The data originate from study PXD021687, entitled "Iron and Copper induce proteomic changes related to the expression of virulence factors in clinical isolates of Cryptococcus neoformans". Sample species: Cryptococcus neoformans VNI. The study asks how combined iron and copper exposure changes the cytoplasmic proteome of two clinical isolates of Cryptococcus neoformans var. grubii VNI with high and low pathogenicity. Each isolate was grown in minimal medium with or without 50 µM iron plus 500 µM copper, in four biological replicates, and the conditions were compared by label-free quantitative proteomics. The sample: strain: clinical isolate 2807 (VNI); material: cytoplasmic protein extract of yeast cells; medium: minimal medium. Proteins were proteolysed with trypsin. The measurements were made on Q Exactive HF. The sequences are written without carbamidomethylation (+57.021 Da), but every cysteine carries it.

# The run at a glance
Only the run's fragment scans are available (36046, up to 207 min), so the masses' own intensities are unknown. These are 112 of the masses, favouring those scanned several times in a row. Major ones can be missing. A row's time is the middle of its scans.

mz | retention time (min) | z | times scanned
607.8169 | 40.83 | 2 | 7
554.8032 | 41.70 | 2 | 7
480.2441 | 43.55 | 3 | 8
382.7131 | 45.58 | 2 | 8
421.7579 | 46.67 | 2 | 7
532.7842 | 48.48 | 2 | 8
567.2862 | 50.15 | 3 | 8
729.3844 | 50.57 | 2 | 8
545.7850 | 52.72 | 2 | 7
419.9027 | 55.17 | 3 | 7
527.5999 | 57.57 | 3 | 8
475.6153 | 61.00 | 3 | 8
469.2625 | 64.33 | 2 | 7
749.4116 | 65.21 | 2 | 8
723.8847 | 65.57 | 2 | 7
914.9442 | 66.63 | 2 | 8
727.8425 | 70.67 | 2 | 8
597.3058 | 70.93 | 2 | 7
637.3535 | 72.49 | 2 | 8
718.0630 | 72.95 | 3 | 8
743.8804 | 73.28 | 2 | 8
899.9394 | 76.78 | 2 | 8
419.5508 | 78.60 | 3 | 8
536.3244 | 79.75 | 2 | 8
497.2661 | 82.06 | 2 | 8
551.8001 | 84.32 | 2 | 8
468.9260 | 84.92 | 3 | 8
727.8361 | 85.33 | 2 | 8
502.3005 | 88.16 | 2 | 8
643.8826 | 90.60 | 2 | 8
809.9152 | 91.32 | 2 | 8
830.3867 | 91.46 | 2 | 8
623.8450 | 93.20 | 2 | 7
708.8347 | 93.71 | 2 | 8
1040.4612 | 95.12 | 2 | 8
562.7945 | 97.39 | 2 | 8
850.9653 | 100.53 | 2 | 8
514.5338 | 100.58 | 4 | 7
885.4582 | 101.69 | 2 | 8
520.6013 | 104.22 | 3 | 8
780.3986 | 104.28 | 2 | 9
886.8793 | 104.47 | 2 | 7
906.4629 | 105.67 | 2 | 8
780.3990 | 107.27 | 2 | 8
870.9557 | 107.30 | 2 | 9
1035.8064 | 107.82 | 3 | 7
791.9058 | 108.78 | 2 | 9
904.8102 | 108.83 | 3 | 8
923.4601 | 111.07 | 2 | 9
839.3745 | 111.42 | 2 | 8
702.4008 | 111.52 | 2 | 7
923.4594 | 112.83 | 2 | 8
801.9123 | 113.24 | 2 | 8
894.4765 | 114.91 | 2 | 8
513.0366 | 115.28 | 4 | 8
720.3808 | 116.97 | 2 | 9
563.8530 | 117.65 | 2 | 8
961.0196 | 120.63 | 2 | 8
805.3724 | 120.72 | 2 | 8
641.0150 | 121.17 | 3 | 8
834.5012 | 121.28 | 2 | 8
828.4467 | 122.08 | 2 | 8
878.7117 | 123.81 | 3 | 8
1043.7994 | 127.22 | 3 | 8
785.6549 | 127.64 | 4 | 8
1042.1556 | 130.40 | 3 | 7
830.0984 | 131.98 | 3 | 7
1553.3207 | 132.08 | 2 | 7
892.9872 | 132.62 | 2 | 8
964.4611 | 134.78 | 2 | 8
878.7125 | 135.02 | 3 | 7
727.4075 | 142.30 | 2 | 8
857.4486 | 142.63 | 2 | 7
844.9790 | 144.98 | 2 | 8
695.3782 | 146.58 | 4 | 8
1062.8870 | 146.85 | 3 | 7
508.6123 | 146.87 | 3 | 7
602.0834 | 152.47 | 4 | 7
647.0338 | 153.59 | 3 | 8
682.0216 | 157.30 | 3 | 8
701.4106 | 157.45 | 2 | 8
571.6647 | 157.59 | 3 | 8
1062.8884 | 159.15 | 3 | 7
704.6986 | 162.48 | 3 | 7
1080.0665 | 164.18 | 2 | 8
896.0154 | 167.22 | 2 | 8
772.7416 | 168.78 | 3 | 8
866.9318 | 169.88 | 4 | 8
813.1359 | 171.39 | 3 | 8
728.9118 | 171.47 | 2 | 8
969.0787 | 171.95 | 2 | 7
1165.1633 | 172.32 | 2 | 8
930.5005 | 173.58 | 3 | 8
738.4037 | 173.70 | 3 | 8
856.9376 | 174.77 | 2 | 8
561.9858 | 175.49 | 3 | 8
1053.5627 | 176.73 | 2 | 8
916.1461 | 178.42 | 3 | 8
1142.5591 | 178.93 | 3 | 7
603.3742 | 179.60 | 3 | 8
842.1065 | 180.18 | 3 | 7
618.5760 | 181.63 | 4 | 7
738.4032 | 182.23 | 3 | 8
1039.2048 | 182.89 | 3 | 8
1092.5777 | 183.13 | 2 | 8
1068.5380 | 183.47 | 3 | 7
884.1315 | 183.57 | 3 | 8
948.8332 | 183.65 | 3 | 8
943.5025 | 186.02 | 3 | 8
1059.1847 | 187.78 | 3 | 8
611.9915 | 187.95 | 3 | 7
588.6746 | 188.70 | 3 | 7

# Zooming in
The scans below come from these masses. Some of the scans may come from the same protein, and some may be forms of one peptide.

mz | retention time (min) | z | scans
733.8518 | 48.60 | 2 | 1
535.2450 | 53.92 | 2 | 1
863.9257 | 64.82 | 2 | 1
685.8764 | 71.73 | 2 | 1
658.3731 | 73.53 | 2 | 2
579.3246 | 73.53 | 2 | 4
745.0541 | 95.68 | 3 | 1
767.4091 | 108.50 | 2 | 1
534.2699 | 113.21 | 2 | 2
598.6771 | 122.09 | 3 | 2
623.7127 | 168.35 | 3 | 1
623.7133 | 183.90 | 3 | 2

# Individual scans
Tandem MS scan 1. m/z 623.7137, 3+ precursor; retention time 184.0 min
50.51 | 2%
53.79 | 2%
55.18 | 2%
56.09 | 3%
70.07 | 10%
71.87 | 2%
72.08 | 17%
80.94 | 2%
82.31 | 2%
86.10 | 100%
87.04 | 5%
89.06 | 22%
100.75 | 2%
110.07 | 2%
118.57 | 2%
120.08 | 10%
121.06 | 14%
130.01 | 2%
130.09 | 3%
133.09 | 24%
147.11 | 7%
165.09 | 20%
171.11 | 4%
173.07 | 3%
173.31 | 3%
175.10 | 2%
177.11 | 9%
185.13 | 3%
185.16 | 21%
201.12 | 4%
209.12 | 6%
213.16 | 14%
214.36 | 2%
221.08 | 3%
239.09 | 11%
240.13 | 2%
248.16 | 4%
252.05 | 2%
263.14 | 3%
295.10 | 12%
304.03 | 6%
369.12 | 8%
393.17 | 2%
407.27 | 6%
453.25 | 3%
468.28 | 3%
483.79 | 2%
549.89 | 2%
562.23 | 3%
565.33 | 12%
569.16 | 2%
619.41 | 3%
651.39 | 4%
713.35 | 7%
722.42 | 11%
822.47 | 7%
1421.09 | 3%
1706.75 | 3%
Peaks accounted for: 147.11 [y1], 248.16 [y2], 565.33 [y5], 822.47 [y8], 468.28 [y9^2+], 213.16 [b2], 407.27 [b4], 619.41 [b6], 130.09 [y1-17], 185.16 [a2], 171.11 [internal-LG], 185.13 [internal-AL], 201.12 [internal-SL], 651.39 [internal-PPVLPF], 70.07 [immonium P], 72.08 [immonium V], 86.10 [immonium L/I], 120.08 [immonium F]
Candidates: {"IVPPVLPFALGSLGFLTK": 0.90}

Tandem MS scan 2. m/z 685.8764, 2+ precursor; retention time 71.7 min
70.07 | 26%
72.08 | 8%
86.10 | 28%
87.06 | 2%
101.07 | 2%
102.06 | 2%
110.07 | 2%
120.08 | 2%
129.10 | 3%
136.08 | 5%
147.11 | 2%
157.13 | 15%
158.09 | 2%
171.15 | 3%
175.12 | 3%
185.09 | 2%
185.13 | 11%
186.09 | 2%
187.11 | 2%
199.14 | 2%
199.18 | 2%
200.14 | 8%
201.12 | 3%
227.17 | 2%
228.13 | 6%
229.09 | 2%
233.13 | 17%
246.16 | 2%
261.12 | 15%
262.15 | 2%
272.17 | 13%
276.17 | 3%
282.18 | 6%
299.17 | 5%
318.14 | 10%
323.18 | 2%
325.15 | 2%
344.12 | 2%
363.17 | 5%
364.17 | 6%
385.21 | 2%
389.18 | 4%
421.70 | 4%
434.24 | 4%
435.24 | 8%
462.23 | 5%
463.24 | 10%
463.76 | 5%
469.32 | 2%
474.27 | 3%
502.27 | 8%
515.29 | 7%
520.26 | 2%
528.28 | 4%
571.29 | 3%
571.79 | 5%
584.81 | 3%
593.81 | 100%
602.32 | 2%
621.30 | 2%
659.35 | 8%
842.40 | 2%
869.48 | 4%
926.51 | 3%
Peaks accounted for: 175.12 [y1], 262.15 [y2], 515.29 [y5], 602.32 [y6], 659.35 [y7], 869.48 [y9], 435.24 [y9^2+], 926.51 [y10], 463.76 [y10^2+], 593.81 [y12^2+], 185.13 [b2], 282.18 [b3], 502.27 [b5], 158.09 [y1-17], 584.81 [y12-18^2+], 157.13 [a2], 474.27 [a5], 185.09 [internal-SP], 187.11 [internal-VS], 233.13 [internal-PY-28], 261.12 [internal-PY], 318.14 [internal-PYG], 528.28 [internal-PYGPI], 70.07 [immonium P], 72.08 [immonium V], 86.10 [immonium L/I], 136.08 [immonium Y]
Candidates: {"ALPYGPIGSPGVSR": 0.99}

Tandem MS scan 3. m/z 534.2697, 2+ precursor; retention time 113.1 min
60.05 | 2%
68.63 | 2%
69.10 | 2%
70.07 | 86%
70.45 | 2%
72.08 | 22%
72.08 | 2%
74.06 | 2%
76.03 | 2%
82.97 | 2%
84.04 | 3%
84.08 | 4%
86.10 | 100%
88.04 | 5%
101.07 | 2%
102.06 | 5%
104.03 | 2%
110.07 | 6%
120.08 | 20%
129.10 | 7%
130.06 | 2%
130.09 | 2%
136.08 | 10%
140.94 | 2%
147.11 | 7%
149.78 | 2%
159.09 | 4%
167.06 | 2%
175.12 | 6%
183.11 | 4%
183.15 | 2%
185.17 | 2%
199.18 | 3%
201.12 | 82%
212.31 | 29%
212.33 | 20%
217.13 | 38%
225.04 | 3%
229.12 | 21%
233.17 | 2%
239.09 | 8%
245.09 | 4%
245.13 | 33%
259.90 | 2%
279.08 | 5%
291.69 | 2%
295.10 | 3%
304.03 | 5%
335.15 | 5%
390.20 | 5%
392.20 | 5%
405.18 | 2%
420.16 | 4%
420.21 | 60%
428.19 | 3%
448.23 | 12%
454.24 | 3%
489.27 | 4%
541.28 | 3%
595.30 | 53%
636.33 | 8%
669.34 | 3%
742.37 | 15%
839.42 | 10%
Peaks accounted for: 175.12 [y1], 335.15 [y2], 448.23 [y3], 595.30 [y4], 742.37 [y5], 839.42 [y6], 420.21 [y6^2+], 229.12 [b2], 88.04 [a1], 201.12 [a2], 217.13 [internal-PF-28], 245.13 [internal-PF], 392.20 [internal-PFF], 70.07 [immonium P], 86.10 [immonium L/I], 120.08 [immonium F]
Candidates: {"DIPFFLCR": 0.99}
Another precursor seems to contribute: LPGWSPTDIFVNEK, charge 3, m/z 534.94; its peaks: 147.11 [y1], 390.20 [y3], 454.24 [b4], 489.27 [y4], 541.28 [b5], 636.33 [y5]

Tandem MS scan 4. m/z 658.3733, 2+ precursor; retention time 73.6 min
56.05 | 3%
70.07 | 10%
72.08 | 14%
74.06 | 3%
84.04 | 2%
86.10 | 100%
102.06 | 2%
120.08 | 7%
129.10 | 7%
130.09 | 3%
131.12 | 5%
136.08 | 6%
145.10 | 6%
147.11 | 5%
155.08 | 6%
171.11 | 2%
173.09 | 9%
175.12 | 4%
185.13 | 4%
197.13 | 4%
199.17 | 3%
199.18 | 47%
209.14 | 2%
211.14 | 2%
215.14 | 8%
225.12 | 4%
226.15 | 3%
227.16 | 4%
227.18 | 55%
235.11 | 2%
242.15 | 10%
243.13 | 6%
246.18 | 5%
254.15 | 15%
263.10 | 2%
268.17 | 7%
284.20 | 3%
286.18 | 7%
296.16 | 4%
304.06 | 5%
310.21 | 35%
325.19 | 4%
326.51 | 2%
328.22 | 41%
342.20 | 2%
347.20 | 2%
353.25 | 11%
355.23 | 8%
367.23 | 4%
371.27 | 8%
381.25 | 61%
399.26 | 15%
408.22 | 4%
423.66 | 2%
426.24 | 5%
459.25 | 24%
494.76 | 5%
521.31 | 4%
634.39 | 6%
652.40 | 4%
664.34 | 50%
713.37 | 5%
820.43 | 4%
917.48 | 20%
Peaks accounted for: 175.12 [y1], 347.20 [y3], 664.34 [y6], 820.43 [y8], 917.48 [y9], 459.25 [y9^2+], 494.76 [y10^2+], 227.18 [b2], 328.22 [b3], 399.26 [b4], 652.40 [b7], 310.21 [b3-18], 381.25 [b4-18], 634.39 [b7-18], 199.18 [a2], 371.27 [a4], 145.10 [internal-TA-28], 155.08 [internal-PG], 173.09 [internal-TA], 197.13 [internal-VP], 215.14 [internal-LT], 235.11 [internal-YA], 254.15 [internal-PGV], 268.17 [internal-LTA-18], 286.18 [internal-LTA], 325.19 [internal-APGV], 408.22 [internal-PGVPG], 70.07 [immonium P], 72.08 [immonium V], 74.06 [immonium T], 86.10 [immonium L/I], 136.08 [immonium Y]
Candidates: {"LLTAPGVPGYATR": 0.99}

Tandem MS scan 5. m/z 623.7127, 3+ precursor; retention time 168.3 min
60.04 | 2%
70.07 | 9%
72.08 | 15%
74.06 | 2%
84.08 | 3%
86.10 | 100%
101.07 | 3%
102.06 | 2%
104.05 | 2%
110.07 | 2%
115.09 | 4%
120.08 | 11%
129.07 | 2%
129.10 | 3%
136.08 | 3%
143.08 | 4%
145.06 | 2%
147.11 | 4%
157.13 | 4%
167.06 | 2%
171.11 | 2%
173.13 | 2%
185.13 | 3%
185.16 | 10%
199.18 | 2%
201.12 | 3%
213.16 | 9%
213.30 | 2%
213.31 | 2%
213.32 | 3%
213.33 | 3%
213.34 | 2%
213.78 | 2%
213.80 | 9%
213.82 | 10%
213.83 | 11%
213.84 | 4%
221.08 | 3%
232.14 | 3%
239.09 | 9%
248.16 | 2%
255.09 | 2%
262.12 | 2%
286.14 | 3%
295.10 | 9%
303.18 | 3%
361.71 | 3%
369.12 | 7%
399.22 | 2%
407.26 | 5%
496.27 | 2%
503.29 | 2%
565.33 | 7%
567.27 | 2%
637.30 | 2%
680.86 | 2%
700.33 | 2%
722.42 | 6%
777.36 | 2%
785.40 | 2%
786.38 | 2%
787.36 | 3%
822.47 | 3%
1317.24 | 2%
The same precursor as scan 1, but 16 min earlier. The peaks in common include that scan's b2, b4, y1, y2, y5 and y8.
Peaks accounted for: 147.11 [y1], 74.06 [y1^2+], 248.16 [y2], 565.33 [y5], 822.47 [y8], 213.16 [b2], 407.26 [b4], 129.10 [y1-18], 185.16 [a2], 145.06 [internal-GS], 157.13 [internal-AL-28], 171.11 [internal-LG], 173.13 [internal-SL-28], 185.13 [internal-AL], 201.12 [internal-SL], 60.04 [immonium S], 70.07 [immonium P], 72.08 [immonium V], 84.08 [immonium K-17], 86.10 [immonium L/I], 120.08 [immonium F]
Candidates: {"IVPPVLPFALGSLGFLTK": 0.90}

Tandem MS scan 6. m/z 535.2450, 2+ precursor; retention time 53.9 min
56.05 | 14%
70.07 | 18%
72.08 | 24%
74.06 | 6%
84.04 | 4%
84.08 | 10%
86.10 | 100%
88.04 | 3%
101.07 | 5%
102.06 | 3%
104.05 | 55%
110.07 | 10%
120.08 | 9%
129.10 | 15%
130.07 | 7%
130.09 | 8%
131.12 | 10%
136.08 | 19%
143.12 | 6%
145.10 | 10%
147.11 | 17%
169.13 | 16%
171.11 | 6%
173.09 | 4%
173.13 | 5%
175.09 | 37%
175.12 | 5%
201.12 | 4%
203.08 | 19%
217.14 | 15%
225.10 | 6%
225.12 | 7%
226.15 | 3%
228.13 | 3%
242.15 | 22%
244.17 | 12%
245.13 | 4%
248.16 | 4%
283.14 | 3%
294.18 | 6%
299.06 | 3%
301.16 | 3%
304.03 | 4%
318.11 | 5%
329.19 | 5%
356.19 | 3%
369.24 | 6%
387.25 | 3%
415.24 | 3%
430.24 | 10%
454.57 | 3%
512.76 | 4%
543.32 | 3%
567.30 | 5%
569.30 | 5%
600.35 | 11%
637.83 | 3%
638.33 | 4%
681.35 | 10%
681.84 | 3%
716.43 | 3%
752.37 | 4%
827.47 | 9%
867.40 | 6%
Peaks accounted for: 147.11 [y1], 294.18 [y2], 567.30 [y4], 638.33 [y5], 752.37 [y6], 867.40 [y7], 203.08 [b2], 318.11 [b3], 129.10 [y1-18], 130.09 [y1-17], 175.09 [a2], 84.08 [immonium K-17], 86.10 [immonium L/I], 88.04 [immonium D], 104.05 [immonium M], 120.08 [immonium F]
Candidates: {"MADNACLFK": 0.99}

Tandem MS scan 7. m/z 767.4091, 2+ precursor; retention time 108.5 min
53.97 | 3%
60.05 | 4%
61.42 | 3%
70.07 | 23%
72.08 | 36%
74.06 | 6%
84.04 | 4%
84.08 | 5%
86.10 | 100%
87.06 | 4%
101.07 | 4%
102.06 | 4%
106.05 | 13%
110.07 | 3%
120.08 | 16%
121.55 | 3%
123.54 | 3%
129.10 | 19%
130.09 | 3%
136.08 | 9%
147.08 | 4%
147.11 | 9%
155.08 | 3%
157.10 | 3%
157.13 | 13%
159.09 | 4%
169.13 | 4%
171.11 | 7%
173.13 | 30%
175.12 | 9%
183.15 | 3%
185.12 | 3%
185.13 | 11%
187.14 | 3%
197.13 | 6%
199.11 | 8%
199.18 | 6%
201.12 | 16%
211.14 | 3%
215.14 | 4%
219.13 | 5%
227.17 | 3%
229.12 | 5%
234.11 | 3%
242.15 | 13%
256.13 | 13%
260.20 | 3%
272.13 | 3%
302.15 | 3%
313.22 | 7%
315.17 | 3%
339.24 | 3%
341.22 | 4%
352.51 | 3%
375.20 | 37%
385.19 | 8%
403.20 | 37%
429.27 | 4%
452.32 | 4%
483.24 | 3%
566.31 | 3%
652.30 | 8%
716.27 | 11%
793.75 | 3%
Peaks accounted for: 175.12 [y1], 652.30 [y6], 566.31 [y11^2+], 199.11 [b2], 256.13 [b3], 403.20 [b4], 385.19 [b4-18], 74.06 [a1], 171.11 [a2], 375.20 [a4], 155.08 [internal-PG], 157.13 [internal-AL-28], 169.13 [internal-PV-28], 185.13 [internal-AL], 197.13 [internal-PV], 242.15 [internal-ALG], 302.15 [internal-PGF], 341.22 [internal-VALG], 70.07 [immonium P], 72.08 [immonium V], 86.10 [immonium L/I], 120.08 [immonium F]
Candidates: {"TPGFPVVALGGTFDR": 0.85}

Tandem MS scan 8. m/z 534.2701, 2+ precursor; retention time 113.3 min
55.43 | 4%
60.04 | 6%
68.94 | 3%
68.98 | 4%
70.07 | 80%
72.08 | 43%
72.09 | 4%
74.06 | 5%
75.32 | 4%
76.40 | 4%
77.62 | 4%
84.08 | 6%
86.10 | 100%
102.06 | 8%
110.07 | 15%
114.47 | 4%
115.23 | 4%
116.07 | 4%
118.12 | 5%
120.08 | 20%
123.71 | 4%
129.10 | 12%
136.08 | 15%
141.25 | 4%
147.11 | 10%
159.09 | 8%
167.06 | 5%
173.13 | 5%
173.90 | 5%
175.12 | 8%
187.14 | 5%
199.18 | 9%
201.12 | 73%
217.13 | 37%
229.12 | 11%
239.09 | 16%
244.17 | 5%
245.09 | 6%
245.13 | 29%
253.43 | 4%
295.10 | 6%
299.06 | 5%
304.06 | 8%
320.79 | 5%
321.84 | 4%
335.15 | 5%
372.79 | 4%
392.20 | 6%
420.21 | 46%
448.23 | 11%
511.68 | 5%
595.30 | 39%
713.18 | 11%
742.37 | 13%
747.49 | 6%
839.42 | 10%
The same precursor as scan 3 and at about the same time. Recurring here: scan 3's b2, y1, y2, y3, y4, y5, y6 and y6^2+.
Peaks accounted for: 175.12 [y1], 335.15 [y2], 448.23 [y3], 595.30 [y4], 742.37 [y5], 839.42 [y6], 420.21 [y6^2+], 229.12 [b2], 201.12 [a2], 217.13 [internal-PF-28], 245.13 [internal-PF], 392.20 [internal-PFF], 70.07 [immonium P], 86.10 [immonium L/I], 120.08 [immonium F]
Candidates: {"DIPFFLCR": 0.99}

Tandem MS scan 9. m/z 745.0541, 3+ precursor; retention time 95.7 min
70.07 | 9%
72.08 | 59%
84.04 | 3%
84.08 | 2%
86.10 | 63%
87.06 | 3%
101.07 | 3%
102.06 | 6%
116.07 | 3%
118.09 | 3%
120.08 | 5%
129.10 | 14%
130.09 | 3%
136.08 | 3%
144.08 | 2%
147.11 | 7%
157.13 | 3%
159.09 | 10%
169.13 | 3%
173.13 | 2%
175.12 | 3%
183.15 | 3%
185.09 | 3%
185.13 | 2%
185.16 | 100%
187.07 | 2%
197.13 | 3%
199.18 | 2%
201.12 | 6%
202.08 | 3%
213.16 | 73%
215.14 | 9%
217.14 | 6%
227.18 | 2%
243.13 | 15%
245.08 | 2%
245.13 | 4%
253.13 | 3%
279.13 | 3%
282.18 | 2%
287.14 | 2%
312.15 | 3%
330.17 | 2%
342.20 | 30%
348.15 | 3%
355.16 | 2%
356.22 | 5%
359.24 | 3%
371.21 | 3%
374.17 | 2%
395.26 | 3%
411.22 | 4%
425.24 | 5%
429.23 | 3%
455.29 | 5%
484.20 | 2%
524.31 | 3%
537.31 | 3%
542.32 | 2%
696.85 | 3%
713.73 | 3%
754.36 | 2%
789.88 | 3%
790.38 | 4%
Peaks accounted for: no assignments
Candidates: none found

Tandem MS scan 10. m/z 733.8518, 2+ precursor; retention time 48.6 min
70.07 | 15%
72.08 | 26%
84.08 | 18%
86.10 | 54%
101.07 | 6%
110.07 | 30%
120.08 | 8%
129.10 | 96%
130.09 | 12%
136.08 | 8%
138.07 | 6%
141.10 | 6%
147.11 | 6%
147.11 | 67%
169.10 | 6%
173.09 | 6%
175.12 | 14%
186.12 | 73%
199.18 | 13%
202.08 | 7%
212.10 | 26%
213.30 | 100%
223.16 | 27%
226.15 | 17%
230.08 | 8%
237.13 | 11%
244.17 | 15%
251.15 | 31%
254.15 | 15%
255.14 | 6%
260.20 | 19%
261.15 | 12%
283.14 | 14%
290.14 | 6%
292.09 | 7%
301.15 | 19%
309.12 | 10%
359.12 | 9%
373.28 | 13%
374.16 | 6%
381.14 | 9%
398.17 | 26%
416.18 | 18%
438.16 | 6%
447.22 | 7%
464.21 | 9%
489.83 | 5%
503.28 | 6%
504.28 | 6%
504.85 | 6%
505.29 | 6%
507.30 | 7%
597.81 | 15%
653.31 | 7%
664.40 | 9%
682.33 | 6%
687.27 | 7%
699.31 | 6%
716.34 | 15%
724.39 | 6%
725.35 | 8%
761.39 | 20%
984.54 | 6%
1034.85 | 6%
Peaks accounted for: 147.11 [y1], 260.20 [y2], 373.28 [y3], 664.40 [y5], 186.12 [b2], 301.15 [b3], 416.18 [b4], 129.10 [y1-18], 130.09 [y1-17], 169.10 [b2-17], 283.14 [b3-18], 398.17 [b4-18], 84.08 [immonium K-17], 86.10 [immonium L/I], 101.07 [immonium Q], 136.08 [immonium Y]
Candidates: {"GKDDEEEYQLIK": 0.99}

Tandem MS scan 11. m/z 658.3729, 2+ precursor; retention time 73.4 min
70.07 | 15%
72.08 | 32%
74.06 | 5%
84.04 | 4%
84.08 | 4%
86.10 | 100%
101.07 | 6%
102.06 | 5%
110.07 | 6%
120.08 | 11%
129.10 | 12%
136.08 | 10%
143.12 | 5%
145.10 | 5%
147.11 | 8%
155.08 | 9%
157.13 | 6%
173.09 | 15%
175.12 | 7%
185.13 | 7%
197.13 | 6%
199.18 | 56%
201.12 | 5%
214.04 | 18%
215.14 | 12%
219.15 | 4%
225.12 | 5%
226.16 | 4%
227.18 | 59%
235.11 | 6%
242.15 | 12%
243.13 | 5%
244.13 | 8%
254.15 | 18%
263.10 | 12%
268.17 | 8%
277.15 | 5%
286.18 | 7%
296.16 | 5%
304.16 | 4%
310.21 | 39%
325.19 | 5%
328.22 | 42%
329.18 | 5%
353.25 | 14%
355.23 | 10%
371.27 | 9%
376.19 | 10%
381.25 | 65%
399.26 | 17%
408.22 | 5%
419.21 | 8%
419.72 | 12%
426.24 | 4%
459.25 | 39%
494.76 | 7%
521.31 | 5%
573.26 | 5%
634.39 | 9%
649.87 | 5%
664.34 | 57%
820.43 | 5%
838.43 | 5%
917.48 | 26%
The same precursor as scan 4 and at about the same time. Shared peaks include scan 4's b3, b4, y1, y6, y8, y9, y9^2+ and y10^2+.
Peaks accounted for: 175.12 [y1], 664.34 [y6], 820.43 [y8], 917.48 [y9], 459.25 [y9^2+], 494.76 [y10^2+], 227.18 [b2], 328.22 [b3], 399.26 [b4], 310.21 [b3-18], 381.25 [b4-18], 634.39 [b7-18], 199.18 [a2], 371.27 [a4], 145.10 [internal-TA-28], 155.08 [internal-PG], 173.09 [internal-TA], 197.13 [internal-VP], 215.14 [internal-LT], 235.11 [internal-YA], 254.15 [internal-PGV], 268.17 [internal-LTA-18], 286.18 [internal-LTA], 325.19 [internal-APGV], 408.22 [internal-PGVPG], 70.07 [immonium P], 72.08 [immonium V], 74.06 [immonium T], 86.10 [immonium L/I], 136.08 [immonium Y]
Candidates: {"LLTAPGVPGYATR": 0.99}

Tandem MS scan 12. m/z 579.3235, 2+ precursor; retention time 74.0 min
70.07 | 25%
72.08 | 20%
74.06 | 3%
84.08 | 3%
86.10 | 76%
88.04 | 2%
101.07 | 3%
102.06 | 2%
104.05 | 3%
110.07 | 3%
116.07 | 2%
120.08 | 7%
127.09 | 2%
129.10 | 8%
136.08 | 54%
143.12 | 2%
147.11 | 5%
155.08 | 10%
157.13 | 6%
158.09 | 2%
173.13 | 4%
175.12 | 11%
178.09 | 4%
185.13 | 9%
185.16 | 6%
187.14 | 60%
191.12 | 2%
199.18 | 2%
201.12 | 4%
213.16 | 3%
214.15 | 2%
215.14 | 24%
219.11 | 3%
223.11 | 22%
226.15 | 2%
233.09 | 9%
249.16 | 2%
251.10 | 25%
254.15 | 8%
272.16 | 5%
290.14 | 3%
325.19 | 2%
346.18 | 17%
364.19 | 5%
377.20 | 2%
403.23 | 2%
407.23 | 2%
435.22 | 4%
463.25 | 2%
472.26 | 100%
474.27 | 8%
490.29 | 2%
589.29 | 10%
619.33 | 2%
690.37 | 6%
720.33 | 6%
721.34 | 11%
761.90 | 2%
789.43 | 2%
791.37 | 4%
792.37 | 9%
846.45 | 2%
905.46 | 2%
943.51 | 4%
Peaks accounted for: no assignments
Candidates: no reliable match
Part of the spectrum fits: YSLAMDAIDR, charge 2, m/z 577.78; its peaks: 175.12 [y1], 251.10 [b2], 290.14 [y2], 364.19 [b3], 403.23 [y3], 435.22 [b4], 474.27 [y4], 589.29 [y5], 720.33 [y6], 791.37 [y7]

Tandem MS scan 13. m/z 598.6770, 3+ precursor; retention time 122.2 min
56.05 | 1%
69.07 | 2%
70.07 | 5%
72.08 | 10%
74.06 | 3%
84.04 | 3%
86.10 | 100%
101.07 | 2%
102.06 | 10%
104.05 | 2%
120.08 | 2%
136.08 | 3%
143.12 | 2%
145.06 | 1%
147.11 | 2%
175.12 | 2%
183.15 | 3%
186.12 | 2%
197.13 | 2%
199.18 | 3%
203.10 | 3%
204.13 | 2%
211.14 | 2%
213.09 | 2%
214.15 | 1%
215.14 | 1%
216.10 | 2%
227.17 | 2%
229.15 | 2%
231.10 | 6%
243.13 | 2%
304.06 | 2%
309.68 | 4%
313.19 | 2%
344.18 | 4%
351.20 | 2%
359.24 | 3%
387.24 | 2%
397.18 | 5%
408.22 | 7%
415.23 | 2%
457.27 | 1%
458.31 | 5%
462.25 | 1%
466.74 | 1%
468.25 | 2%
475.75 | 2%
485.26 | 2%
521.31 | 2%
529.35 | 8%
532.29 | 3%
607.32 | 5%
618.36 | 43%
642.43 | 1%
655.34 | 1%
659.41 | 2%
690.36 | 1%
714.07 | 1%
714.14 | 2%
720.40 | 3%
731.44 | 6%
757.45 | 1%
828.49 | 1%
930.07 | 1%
Peaks accounted for: no assignments
Candidates: no reliable match
Part of the spectrum fits: SGETESTYIADLAVALR, charge 3, m/z 599.31; its peaks: 145.06 [b2], 175.12 [y1], 359.24 [y3], 458.31 [y4], 529.35 [y5], 642.43 [y6], 828.49 [y8]

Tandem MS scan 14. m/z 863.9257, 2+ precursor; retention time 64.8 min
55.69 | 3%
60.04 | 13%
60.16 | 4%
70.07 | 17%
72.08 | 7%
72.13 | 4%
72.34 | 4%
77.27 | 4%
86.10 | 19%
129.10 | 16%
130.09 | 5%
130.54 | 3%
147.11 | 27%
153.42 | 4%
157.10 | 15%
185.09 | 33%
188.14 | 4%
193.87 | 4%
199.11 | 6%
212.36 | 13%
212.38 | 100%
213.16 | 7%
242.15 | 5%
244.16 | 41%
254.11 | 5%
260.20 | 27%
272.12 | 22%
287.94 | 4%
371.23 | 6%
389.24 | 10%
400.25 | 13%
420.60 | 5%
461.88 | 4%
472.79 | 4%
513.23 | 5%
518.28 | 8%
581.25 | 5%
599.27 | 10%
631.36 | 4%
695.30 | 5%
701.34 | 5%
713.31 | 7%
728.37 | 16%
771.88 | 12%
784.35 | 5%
Peaks accounted for: 147.11 [y1], 260.20 [y2], 389.24 [y3], 518.28 [y4], 631.36 [y5], 728.37 [y13^2+], 771.88 [y14^2+], 185.09 [b2], 272.12 [b3], 599.27 [b6], 713.31 [b7], 784.35 [b8], 129.10 [y1-18], 130.09 [y1-17], 371.23 [y3-18], 254.11 [b3-18], 581.25 [b6-18], 695.30 [b7-18], 60.04 [a1], 157.10 [a2], 199.11 [internal-PT], 513.23 [internal-PTENA], 70.07 [immonium P], 86.10 [immonium L/I]
Candidates: {"SPSPTENAPTNLEELK": 0.99}

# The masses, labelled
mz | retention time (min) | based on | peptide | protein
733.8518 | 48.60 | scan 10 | GKDDEEEYQLIK | Pantetheine-phosphate adenylyltransferase (J9VGG8)
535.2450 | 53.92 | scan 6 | MADNACLFK | Glutamine synthetase (J9VMC2)
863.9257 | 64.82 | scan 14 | SPSPTENAPTNLEELK | Glutamine synthetase (J9VMC2)
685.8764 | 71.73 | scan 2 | ALPYGPIGSPGVSR | Glutamine synthetase (J9VMC2)
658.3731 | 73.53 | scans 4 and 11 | LLTAPGVPGYATR | Glutamine synthetase (J9VMC2)
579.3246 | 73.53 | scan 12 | unassigned | -
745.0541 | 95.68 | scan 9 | unassigned | -
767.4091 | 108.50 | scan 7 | TPGFPVVALGGTFDR | Pantetheine-phosphate adenylyltransferase (J9VGG8)
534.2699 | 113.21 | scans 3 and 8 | DIPFFLCR | Glutamine synthetase (J9VMC2)
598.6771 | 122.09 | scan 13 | unassigned | -
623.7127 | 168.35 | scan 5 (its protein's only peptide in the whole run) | IVPPVLPFALGSLGFLTK | NAD kinase (J9VZ80) (rests on one peptide)
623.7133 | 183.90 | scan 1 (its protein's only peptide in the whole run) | IVPPVLPFALGSLGFLTK | NAD kinase (J9VZ80) (rests on one peptide)

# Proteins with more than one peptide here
- Scans 2, 3, 4, 6, 8, 11 and 14: 5 peptides of Glutamine synthetase (CNAG_00710, J9VMC2). These scans cover residues 2-17, 105-112, 230-238, 362-374 and 406-419 of its 482 residues.
- Scans 7 and 10: 2 peptides of Pantetheine-phosphate adenylyltransferase (CNAG_03738, J9VGG8). These scans cover residues 133-144 and 191-205 of its 363 residues.